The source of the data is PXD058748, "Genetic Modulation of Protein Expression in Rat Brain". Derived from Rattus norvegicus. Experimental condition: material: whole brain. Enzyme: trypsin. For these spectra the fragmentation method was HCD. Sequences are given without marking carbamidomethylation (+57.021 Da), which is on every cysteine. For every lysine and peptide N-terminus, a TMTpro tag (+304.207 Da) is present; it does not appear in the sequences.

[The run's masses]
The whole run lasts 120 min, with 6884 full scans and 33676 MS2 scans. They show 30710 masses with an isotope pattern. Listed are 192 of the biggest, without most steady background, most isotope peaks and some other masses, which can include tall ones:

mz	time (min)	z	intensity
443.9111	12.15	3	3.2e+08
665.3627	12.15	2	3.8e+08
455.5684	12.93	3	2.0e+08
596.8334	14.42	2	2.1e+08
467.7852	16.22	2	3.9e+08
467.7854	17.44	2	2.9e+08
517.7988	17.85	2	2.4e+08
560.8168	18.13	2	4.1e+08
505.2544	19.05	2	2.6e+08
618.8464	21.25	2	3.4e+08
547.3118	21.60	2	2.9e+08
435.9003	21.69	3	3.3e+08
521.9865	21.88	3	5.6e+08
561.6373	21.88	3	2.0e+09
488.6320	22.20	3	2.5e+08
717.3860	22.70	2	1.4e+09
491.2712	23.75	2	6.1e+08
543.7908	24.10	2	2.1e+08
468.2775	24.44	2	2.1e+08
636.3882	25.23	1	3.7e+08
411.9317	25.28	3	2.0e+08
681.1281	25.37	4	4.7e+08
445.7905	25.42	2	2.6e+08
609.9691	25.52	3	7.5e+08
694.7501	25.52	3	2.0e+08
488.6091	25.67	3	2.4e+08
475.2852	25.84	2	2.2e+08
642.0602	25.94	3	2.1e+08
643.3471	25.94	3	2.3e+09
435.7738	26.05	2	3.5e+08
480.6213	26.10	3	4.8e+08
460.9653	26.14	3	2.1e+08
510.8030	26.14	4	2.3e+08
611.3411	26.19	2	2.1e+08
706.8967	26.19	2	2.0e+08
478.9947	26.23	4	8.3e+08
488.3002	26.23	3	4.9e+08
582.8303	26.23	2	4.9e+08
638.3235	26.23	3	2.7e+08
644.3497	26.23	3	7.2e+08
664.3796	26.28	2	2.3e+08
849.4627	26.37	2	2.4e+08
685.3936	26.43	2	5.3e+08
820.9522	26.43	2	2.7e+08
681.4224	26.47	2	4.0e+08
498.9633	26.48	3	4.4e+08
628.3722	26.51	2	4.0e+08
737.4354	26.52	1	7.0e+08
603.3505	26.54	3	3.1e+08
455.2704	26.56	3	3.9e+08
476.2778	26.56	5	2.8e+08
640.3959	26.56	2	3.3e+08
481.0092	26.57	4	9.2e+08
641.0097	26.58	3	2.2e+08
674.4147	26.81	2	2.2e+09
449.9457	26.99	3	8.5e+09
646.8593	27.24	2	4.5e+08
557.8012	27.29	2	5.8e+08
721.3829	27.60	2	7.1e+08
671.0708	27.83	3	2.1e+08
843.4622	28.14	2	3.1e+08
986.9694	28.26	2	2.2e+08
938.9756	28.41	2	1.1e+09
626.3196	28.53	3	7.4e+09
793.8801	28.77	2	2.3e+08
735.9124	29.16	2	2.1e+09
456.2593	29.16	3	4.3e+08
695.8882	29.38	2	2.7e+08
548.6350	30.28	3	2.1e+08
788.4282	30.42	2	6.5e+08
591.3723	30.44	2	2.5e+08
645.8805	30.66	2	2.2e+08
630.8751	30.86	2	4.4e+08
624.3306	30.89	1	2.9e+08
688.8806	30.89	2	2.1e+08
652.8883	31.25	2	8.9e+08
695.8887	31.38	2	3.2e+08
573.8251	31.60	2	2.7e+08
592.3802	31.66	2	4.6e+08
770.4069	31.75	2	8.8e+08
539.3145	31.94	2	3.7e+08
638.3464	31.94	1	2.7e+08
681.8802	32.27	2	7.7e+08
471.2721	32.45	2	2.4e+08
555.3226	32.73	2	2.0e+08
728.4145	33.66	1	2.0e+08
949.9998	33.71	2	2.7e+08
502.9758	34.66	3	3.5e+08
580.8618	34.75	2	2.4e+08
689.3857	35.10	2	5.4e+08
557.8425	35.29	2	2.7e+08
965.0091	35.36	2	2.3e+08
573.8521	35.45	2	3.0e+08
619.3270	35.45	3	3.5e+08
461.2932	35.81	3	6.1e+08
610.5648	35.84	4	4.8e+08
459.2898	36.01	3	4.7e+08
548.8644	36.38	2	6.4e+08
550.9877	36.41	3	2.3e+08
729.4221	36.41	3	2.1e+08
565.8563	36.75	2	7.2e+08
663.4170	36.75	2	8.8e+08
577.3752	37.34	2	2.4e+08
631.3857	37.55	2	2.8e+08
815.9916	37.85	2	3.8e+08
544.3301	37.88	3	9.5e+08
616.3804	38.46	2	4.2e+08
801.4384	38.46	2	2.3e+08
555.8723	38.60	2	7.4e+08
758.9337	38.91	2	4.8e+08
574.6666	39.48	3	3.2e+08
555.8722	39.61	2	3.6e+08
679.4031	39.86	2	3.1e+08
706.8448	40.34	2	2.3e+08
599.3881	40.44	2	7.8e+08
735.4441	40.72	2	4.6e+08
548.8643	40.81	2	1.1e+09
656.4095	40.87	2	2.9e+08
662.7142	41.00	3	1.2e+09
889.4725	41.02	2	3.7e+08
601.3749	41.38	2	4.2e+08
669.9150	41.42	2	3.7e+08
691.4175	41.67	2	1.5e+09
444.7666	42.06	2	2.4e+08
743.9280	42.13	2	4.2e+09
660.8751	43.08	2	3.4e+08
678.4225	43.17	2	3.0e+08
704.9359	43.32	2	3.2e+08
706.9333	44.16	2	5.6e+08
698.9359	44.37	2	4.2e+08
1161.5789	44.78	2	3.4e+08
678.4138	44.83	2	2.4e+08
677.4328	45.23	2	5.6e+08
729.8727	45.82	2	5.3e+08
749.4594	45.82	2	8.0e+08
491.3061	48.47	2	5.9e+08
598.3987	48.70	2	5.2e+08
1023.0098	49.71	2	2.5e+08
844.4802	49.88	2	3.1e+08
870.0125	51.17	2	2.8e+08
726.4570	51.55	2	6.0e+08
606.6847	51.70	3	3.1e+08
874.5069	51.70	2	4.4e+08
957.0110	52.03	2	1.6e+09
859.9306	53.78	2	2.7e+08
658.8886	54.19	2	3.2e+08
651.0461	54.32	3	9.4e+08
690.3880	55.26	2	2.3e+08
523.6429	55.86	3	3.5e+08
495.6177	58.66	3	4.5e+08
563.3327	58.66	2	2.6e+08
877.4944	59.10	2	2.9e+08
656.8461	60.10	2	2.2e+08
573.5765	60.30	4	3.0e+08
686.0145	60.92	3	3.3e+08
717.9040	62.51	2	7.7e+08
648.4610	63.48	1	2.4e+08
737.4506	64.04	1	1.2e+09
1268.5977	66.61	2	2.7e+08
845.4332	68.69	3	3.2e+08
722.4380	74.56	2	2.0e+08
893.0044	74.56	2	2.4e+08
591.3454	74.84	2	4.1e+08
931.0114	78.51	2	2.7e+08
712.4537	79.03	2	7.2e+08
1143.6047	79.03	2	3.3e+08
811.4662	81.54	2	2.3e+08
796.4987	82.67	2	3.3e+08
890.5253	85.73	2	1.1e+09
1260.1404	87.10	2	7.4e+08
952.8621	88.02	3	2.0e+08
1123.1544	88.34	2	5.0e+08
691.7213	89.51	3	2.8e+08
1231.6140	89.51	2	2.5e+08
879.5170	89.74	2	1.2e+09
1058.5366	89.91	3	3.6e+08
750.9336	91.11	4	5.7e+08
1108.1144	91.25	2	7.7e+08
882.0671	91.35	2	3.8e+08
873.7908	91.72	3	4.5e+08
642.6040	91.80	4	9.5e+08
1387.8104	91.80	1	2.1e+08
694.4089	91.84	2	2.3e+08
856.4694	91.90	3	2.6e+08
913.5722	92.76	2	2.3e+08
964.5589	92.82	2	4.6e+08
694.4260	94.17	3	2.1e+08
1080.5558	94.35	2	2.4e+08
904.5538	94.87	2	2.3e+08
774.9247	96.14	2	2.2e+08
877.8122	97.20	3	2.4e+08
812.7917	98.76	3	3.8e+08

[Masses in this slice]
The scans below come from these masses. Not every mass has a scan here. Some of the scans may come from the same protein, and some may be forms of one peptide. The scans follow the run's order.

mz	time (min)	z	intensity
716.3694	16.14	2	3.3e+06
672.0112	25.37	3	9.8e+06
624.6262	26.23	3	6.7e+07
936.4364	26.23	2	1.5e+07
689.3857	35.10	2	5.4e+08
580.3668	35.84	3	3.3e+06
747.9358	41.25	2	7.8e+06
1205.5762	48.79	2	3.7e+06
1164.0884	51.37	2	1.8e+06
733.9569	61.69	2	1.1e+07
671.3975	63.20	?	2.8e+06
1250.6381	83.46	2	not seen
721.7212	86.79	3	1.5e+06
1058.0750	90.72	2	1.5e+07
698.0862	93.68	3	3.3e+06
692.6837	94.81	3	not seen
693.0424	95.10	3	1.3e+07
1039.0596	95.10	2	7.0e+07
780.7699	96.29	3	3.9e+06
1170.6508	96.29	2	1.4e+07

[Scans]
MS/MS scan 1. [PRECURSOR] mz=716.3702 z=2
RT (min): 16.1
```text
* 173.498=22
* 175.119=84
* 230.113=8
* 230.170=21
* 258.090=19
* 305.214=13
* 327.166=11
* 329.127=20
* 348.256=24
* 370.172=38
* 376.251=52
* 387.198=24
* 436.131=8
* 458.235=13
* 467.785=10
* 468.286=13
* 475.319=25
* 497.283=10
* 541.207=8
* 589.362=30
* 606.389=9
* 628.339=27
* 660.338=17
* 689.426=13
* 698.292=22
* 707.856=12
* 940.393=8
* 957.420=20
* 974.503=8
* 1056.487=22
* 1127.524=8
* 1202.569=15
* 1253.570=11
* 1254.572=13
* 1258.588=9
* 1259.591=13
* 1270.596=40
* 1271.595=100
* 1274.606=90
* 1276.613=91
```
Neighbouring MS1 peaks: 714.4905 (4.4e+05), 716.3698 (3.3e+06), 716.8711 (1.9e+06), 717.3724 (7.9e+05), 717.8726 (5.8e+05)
Leading candidate: AVNQPCAPDR
Posterior probability: 99%
Runners-up: nothing close
Interpreted peaks: 175.119 y1 | 305.214 whole tag | 329.127 int PCA | 348.256 a1 | 370.172 y3-NH3 | 376.251 b1 | 387.198 y3 | 458.235 y4 | 475.319 b2 | 541.207 int PCAPD | 589.362 b3 | 698.292 y6-NH3 | 707.856 precursor-NH3++ | 940.393 y8-NH3 | 957.420 y8 | 974.503 b6 | 1056.487 y9

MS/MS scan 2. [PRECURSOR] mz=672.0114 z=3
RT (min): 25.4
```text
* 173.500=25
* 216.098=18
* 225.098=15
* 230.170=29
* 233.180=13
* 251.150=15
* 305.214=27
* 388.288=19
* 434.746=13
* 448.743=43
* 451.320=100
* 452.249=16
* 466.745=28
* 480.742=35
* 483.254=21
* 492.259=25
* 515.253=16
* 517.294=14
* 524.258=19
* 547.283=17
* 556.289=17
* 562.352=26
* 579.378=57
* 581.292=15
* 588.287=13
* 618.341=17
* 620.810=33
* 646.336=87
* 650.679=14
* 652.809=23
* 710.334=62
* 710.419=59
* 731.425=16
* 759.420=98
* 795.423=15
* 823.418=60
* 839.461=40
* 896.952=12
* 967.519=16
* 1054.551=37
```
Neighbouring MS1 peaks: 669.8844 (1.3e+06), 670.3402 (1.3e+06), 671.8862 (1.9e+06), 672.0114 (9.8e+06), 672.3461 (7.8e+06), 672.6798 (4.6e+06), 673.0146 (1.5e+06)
Leading candidate: M(+15.99)EELHSQEMQK
Posterior probability: 99%
Runners-up: nothing close
Interpreted peaks: 216.098 int SQ | 225.098 int HS | 251.150 int LH | 305.214 whole tag | 451.320 y1 | 452.249 b1 | 480.742 b5++ | 515.253 b6-H2O++ | 517.294 b2-CH4SO | 524.258 b6++ | 562.352 y2-NH3 | 579.378 y2 | 581.292 b2 | 588.287 b7++ | 646.336 b3-CH4SO | 650.679 precursor-CH4SO+++ | 652.809 b8++ | 710.334 b3 | 710.419 y3 | 759.420 b4-CH4SO | 795.423 a4 | 823.418 b4 | 839.461 y4 | 967.519 y5 | 1054.551 y6

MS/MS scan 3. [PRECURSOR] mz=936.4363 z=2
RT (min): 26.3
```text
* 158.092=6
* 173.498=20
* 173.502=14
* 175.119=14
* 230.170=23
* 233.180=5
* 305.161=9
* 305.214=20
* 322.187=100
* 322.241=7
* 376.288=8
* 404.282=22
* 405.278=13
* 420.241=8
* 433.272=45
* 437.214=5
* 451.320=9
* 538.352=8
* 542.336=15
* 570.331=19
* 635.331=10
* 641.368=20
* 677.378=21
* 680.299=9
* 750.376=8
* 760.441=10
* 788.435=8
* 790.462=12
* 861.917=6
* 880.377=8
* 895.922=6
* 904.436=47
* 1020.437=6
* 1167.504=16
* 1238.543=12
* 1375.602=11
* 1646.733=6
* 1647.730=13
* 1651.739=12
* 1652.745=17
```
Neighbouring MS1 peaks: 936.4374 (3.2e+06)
Leading candidate: QHAFGM(+15.99)AENEDFR
Posterior probability: 99%
Runners-up: nothing close
Interpreted peaks: 158.092 y1-NH3 | 175.119 y1 | 305.161 y2-NH3 | 305.214 whole tag | 322.187 y2 | 405.278 a1 | 433.272 b1 | 437.214 y3 | 542.336 a2 | 570.331 b2 | 641.368 b3 | 680.299 y5 | 760.441 a4 | 788.435 b4 | 880.377 y7 | 904.436 precursor-CH4SO++ | 1020.437 y9-CH4SO | 1167.504 y10-CH4SO | 1238.543 y11-CH4SO | 1375.602 y12-CH4SO

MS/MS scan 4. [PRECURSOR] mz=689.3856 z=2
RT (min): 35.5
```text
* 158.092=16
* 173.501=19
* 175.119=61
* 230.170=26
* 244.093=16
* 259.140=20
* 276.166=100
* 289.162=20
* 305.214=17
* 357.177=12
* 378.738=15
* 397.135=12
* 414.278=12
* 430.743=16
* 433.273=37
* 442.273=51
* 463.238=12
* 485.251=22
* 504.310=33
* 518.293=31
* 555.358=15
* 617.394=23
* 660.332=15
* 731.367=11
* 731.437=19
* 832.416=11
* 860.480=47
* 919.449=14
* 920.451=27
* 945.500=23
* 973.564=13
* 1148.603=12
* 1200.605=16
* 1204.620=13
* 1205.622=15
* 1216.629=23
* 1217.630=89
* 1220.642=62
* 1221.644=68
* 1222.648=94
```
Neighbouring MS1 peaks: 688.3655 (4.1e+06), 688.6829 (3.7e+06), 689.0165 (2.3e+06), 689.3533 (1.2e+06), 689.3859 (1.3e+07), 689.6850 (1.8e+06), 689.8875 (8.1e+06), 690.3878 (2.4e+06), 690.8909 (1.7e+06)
Leading candidate: QALNEIETR
Posterior probability: 99%
Runners-up: nothing close
Interpreted peaks: 158.092 y1-NH3 | 175.119 y1 | 259.140 y2-NH3 | 276.166 y2 | 305.214 whole tag | 357.177 int LNE | 433.273 b1 | 504.310 b2 | 518.293 y4 | 617.394 b3 | 731.437 b4 | 860.480 b5 | 945.500 y8 | 973.564 b6

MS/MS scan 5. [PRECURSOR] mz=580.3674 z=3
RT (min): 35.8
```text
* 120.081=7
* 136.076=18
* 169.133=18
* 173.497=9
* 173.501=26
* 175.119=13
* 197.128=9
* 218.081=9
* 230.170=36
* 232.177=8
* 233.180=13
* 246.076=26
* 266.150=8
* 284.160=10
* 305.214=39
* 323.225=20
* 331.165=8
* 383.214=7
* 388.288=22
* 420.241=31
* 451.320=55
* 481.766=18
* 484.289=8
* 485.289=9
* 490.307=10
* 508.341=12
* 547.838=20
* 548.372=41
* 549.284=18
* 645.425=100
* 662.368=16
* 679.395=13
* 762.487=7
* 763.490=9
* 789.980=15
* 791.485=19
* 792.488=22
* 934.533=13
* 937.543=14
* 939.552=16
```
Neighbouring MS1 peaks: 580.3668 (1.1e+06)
Leading candidate: DELKPPK
Posterior probability: 99%
Runners-up: nothing close
Interpreted peaks: 305.214 whole tag | 420.241 b1 | 451.320 y1 | 547.838 b4++ | 548.372 y2 | 549.284 b2 | 645.425 y3 | 662.368 b3

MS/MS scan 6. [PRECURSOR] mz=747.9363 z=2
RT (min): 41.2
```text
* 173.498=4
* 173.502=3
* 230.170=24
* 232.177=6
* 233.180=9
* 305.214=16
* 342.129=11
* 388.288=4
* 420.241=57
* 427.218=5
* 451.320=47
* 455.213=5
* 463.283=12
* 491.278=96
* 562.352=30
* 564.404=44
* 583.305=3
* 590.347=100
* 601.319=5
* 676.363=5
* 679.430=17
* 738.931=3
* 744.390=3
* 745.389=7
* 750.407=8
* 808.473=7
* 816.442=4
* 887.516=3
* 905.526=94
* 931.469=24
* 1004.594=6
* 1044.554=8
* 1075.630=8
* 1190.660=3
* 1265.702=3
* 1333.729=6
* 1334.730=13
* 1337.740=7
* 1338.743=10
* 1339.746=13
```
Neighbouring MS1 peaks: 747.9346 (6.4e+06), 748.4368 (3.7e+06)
Leading candidate: DAVPEDIK
Posterior probability: 99%
Runners-up: nothing close
Interpreted peaks: 305.214 whole tag | 342.129 int PED | 420.241 b1 | 451.320 y1 | 455.213 int PEDI | 463.283 a2 | 491.278 b2 | 562.352 a3 | 564.404 y2 | 590.347 b3 | 679.430 y3 | 738.931 precursor-H2O++ | 808.473 y4 | 816.442 b5 | 887.516 y5-H2O | 905.526 y5 | 931.469 b6 | 1004.594 y6 | 1044.554 b7 | 1075.630 y7

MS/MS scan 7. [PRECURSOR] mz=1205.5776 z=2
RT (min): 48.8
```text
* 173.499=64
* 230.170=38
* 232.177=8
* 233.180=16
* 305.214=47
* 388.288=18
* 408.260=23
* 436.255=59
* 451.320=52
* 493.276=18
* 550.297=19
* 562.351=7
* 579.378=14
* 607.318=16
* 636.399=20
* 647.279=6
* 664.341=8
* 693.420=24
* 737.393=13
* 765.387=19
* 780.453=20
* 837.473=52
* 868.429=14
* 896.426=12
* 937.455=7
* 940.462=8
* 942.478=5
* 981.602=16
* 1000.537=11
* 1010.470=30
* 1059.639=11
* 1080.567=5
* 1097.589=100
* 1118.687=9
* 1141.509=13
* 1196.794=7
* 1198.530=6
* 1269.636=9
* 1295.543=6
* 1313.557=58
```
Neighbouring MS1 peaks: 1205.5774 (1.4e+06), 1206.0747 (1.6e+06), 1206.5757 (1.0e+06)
Leading candidate: MGGGGTMNMGDPYGSGGQK
Posterior probability: 99%
Runners-up: nothing close
Interpreted peaks: 305.214 whole tag | 408.260 a1 | 436.255 b1 | 451.320 y1 | 493.276 b2 | 550.297 b3 | 562.351 y2-NH3 | 579.378 y2 | 607.318 b4 | 636.399 y3 | 664.341 b5 | 693.420 y4 | 737.393 a6 | 765.387 b6 | 780.453 y5 | 837.473 y6 | 868.429 a7 | 896.426 b7 | 1000.537 y7 | 1010.470 b8 | 1080.567 y8-NH3 | 1097.589 y8 | 1141.509 b9 | 1198.530 b10 | 1269.636 y10 | 1295.543 b11-H2O | 1313.557 b11

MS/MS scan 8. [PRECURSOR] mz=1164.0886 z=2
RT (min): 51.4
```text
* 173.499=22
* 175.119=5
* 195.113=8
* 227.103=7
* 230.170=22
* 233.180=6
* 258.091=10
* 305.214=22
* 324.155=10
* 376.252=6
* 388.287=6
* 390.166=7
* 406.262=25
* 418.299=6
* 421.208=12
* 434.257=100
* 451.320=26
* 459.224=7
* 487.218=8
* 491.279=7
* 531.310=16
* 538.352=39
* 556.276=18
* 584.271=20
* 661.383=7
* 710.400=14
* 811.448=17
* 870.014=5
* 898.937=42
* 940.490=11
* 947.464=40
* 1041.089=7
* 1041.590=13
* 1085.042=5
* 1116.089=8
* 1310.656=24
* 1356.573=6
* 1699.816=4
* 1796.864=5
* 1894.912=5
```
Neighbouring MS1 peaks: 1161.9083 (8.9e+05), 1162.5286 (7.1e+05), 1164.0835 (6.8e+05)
Leading candidate: EPPPEYPCIETGDSK
Posterior probability: 99%
Runners-up: nothing close
Interpreted peaks: 195.113 int PP | 227.103 int PE | 258.091 int PC | 305.214 whole tag | 324.155 int PPE | 390.166 int PEY | 406.262 a1 | 421.208 int PPPE | 434.257 b1 | 451.320 y1 | 487.218 int PPEY | 531.310 b2 | 538.352 y2 | 584.271 int PPPEY | 710.400 y4 | 811.448 y5 | 898.937 y13++ | 940.490 y6 | 947.464 y14++ | 1310.656 y9 | 1699.816 y12 | 1796.864 y13

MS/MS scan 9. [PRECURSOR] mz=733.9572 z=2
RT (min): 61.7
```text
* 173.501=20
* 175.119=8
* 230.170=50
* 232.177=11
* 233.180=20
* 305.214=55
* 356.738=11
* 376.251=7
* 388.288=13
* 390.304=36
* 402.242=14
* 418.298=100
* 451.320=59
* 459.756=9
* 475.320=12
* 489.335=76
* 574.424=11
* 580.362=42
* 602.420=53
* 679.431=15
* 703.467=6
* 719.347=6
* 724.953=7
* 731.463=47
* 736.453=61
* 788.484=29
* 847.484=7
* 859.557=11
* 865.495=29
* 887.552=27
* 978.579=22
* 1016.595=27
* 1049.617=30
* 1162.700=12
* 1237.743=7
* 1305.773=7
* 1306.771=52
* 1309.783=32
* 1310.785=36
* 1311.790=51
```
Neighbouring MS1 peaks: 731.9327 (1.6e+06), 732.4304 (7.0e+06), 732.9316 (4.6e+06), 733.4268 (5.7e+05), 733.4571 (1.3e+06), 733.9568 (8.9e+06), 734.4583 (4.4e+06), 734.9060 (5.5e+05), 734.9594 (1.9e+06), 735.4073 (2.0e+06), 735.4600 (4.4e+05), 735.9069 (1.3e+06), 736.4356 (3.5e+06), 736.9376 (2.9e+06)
Leading candidate: LALEGVEK
Posterior probability: 99%
Runners-up: nothing close
Interpreted peaks: 305.214 whole tag | 390.304 a1 | 418.298 b1 | 451.320 y1 | 489.335 b2 | 574.424 a3 | 580.362 y2 | 602.420 b3 | 679.431 y3 | 703.467 a4 | 724.953 precursor-H2O++ | 731.463 b4 | 736.453 y4 | 788.484 b5 | 847.484 y5-H2O | 859.557 a6 | 865.495 y5 | 887.552 b6 | 978.579 y6 | 1016.595 b7 | 1049.617 y7

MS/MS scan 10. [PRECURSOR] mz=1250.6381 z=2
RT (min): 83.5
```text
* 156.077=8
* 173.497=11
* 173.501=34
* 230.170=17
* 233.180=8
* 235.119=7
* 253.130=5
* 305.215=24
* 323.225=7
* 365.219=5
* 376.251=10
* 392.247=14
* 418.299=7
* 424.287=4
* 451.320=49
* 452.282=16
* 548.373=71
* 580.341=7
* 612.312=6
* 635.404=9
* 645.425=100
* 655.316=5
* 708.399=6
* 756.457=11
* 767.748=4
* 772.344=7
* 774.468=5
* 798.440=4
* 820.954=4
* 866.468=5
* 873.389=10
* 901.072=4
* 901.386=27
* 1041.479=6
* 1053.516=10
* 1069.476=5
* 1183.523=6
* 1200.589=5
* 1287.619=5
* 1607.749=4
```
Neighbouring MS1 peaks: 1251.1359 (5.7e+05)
Leading candidate: AGFQTEDFSLYACASPK
Posterior probability: 99%
Runners-up: nothing close
Interpreted peaks: 305.215 whole tag | 376.251 b1 | 451.320 y1 | 548.373 y2 | 580.341 b3 | 635.404 y3 | 708.399 b4 | 866.468 y5 | 1053.516 b7 | 1200.589 b8 | 1287.619 b9

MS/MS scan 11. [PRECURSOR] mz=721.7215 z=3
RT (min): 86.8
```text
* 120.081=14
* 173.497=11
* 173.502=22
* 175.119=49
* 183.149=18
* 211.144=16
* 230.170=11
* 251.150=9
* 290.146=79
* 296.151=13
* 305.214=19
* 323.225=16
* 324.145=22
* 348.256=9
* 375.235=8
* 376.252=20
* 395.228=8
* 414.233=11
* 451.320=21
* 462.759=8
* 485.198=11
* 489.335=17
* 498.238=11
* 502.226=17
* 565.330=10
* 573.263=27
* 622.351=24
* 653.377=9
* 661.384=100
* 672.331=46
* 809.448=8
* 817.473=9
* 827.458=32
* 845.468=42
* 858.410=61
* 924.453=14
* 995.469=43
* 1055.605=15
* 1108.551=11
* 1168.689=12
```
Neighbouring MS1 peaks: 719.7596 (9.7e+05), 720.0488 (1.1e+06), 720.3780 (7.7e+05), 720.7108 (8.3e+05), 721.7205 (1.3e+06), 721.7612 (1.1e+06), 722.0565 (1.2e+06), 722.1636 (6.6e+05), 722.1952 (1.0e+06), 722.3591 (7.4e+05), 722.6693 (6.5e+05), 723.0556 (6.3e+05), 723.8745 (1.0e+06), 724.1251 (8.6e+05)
Leading candidate: AIGDPSPLIHWVAPDDR
Posterior probability: 99%
Runners-up: nothing close
Interpreted peaks: 175.119 y1 | 183.149 int PL-CO | 211.144 int PL | 251.150 int IH | 290.146 y2 | 296.151 int HW-CO | 305.214 whole tag | 324.145 int HW | 348.256 a1 | 376.252 b1 | 395.228 int PSPL | 485.198 y4-NH3 | 489.335 b2 | 498.238 y8++ | 502.226 y4 | 573.263 y5 | 653.377 b10++ | 661.384 b4 | 672.331 y6 | 817.473 a6 | 827.458 b6-H2O | 845.468 b6 | 858.410 y7 | 995.469 y8 | 1055.605 b8 | 1108.551 y9 | 1168.689 b9

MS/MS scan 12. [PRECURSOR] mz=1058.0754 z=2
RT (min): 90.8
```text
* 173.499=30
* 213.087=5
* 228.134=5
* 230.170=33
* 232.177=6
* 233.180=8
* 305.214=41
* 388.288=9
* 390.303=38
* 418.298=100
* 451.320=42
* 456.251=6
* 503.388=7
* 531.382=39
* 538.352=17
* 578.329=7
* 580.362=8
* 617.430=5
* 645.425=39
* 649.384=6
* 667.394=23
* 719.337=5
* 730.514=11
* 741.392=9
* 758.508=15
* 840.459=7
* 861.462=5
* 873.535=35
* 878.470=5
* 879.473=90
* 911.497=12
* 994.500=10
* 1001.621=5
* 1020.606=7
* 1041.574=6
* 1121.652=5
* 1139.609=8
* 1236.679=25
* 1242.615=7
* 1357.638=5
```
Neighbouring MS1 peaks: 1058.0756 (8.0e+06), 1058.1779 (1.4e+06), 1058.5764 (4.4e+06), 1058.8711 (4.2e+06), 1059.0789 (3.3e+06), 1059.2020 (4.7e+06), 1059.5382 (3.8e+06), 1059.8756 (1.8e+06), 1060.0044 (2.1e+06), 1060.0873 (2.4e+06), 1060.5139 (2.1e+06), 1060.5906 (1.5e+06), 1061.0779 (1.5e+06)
Leading candidate: LINIDFTDPDESK
Posterior probability: 99%
Runners-up: nothing close
Interpreted peaks: 213.087 int DP | 228.134 int IN | 305.214 whole tag | 390.303 a1 | 418.298 b1 | 451.320 y1 | 503.388 a2 | 531.382 b2 | 538.352 y2 | 617.430 a3 | 645.425 b3 | 649.384 y3-H2O | 667.394 y3 | 730.514 a4 | 758.508 b4 | 861.462 y5-H2O | 873.535 b5 | 879.473 y5 | 994.500 y6 | 1020.606 b6 | 1121.652 b7 | 1236.679 b8 | 1242.615 y8 | 1357.638 y9

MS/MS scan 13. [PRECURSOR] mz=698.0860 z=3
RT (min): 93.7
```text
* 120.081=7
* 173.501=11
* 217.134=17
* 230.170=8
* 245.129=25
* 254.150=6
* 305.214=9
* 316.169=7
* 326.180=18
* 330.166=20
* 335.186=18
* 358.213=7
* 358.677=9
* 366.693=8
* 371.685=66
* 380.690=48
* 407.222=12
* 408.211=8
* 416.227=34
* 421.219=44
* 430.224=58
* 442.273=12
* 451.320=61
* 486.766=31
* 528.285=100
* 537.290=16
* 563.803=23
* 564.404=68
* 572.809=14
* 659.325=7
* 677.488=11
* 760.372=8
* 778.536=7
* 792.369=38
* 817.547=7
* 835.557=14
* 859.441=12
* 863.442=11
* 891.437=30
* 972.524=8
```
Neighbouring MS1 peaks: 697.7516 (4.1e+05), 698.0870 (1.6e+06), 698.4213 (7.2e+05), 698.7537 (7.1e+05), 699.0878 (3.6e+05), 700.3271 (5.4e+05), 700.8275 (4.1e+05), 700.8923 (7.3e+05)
Leading candidate: HGCTVLTALGTILK
Posterior probability: 99%
Runners-up: nothing close
Interpreted peaks: 305.214 whole tag | 330.166 b3++ | 371.685 b4-H2O++ | 380.690 b4++ | 421.219 b5-H2O++ | 430.224 b5++ | 442.273 b1 | 451.320 y1 | 486.766 b6++ | 528.285 b7-H2O++ | 537.290 b7++ | 563.803 b8-H2O++ | 564.404 y2 | 572.809 b8++ | 659.325 b3 | 677.488 y3 | 760.372 b4 | 778.536 y4 | 817.547 y5-H2O | 835.557 y5 | 859.441 b5 | 972.524 b6

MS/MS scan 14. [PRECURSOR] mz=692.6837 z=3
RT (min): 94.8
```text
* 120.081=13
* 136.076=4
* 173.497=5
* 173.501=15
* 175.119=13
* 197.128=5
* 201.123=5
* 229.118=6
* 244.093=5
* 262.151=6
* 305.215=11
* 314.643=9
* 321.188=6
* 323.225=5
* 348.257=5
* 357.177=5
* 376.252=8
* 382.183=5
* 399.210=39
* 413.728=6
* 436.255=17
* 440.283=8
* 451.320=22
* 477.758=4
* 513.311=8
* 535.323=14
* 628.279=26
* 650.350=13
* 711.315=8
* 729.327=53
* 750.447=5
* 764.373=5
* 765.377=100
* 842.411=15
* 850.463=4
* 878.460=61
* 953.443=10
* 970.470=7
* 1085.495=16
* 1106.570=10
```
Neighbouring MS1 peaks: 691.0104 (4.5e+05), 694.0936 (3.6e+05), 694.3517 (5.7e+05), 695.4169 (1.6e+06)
Leading candidate: MVDDLLDQITGGDHSR
Posterior probability: 99%
Runners-up: nothing close
Interpreted peaks: 175.119 y1 | 201.123 int DL-CO | 229.118 int DL | 244.093 int DQ | 262.151 y2 | 305.215 whole tag | 314.643 y6++ | 357.177 int LDQ | 382.183 y3-NH3 | 399.210 y3 | 436.255 b1 | 535.323 b2 | 628.279 y6 | 650.350 b3 | 711.315 y7-H2O | 729.327 y7 | 765.377 b4 | 842.411 y8 | 850.463 a5 | 878.460 b5 | 953.443 y9-NH3 | 970.470 y9 | 1085.495 y10 | 1106.570 b7

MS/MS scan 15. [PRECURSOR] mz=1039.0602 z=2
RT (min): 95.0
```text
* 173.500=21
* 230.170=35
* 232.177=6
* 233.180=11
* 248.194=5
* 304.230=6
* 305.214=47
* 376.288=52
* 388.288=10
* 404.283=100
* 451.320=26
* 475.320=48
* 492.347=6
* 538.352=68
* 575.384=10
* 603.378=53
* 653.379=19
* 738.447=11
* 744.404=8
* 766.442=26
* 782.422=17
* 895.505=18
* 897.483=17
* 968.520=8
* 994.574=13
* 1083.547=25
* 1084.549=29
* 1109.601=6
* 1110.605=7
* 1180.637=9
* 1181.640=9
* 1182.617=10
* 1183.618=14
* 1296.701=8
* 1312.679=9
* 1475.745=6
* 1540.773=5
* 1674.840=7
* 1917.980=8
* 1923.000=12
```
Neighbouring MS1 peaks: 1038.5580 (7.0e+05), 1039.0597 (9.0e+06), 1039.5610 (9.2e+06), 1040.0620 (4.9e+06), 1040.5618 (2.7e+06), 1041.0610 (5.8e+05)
Leading candidate: VAQYMADVLEDSK
Posterior probability: 99%
Runners-up: nothing close
Interpreted peaks: 305.214 whole tag | 376.288 a1 | 404.283 b1 | 451.320 y1 | 475.320 b2 | 538.352 y2 | 575.384 a3 | 603.378 b3 | 653.379 y3 | 738.447 a4 | 766.442 b4 | 782.422 y4 | 895.505 y5 | 897.483 b5 | 968.520 b6 | 994.574 y6 | 1083.547 b7 | 1084.549 b7 M+1 | 1109.601 y7 | 1110.605 y7 M+1 | 1180.637 y8 | 1181.640 y8 M+1 | 1182.617 b8 | 1183.618 b8 M+1

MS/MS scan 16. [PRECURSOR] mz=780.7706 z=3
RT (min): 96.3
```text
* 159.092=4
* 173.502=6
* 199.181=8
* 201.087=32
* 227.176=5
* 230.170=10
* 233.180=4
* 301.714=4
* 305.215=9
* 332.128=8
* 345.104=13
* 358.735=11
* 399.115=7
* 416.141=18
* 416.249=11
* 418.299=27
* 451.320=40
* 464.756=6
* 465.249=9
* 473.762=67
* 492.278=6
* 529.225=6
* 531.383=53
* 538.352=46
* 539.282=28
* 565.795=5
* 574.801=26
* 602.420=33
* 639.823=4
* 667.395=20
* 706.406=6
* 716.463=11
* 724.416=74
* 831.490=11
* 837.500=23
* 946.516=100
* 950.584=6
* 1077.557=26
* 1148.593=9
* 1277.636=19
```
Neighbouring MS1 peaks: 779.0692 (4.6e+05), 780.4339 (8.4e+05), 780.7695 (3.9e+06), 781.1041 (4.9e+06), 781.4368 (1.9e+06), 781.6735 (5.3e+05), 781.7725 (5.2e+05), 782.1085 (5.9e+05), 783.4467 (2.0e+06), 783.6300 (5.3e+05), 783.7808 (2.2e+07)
Leading candidate: LIANDDMAELLLGESK
Posterior probability: 99%
Runners-up: nothing close
Interpreted peaks: 199.181 int LL-CO | 201.087 int AE | 227.176 int LL | 305.215 whole tag | 332.128 int MAE | 345.104 int NDD | 416.141 int ANDD | 418.299 b1 | 451.320 y1 | 531.383 b2 | 538.352 y2 | 602.420 b3 | 667.395 y3 | 706.406 y4-H2O | 716.463 b4 | 724.416 y4 | 831.490 b5 | 837.500 y5 | 946.516 b6 | 950.584 y6 | 1077.557 b7 | 1148.593 b8 | 1277.636 b9

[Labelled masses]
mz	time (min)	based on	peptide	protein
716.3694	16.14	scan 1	AVNQPCAPDR	Vwa8
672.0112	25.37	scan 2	M(+15.99)EELHSQEMQK	Sfpq
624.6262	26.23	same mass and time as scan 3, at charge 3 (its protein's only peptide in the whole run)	QHAFGM(+15.99)AENEDFR	Syn2 (rests on one peptide)
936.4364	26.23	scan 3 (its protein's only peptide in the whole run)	QHAFGM(+15.99)AENEDFR	Syn2 (rests on one peptide)
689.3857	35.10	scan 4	QALNEIETR	Stx1b
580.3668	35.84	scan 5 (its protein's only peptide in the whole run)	DELKPPK	Nfyc (rests on one peptide)
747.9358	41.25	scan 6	DAVPEDIK	Vwa8
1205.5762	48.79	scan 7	MGGGGTMNMGDPYGSGGQK	Sfpq
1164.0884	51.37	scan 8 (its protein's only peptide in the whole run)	EPPPEYPCIETGDSK	Ntaq1 (rests on one peptide)
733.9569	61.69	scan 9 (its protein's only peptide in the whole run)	LALEGVEK	Mapre2 (rests on one peptide)
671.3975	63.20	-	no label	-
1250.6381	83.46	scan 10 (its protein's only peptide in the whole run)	AGFQTEDFSLYACASPK	Braf (rests on one peptide)
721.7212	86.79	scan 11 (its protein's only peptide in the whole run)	AIGDPSPLIHWVAPDDR	Lrfn2 (rests on one peptide)
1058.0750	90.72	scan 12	LINIDFTDPDESK	Prep
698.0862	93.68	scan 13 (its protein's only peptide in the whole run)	HGCTVLTALGTILK	Mb (rests on one peptide)
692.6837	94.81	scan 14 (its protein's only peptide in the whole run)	MVDDLLDQITGGDHSR	Brd9 (rests on one peptide)
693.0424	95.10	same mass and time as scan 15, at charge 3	VAQYMADVLEDSK	Atp6v1c1
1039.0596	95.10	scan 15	VAQYMADVLEDSK	Atp6v1c1
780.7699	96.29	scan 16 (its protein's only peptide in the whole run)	LIANDDMAELLLGESK	Ttc7b (rests on one peptide)
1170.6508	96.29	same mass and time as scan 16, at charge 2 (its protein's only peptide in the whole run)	LIANDDMAELLLGESK	Ttc7b (rests on one peptide)

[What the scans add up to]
- Scans 1 and 6: 2 peptides of von Willebrand factor A domain-containing protein 8 (Vwa8, A0A0G2K3W1). These scans cover residues 410-419 and 1605-1612 of its 1905 residues.
- Scans 2 and 7: 2 peptides of Splicing factor proline and glutamine rich (Sfpq, A0ABZ3NND6). These scans cover residues 562-572 and 625-643 of its 720 residues.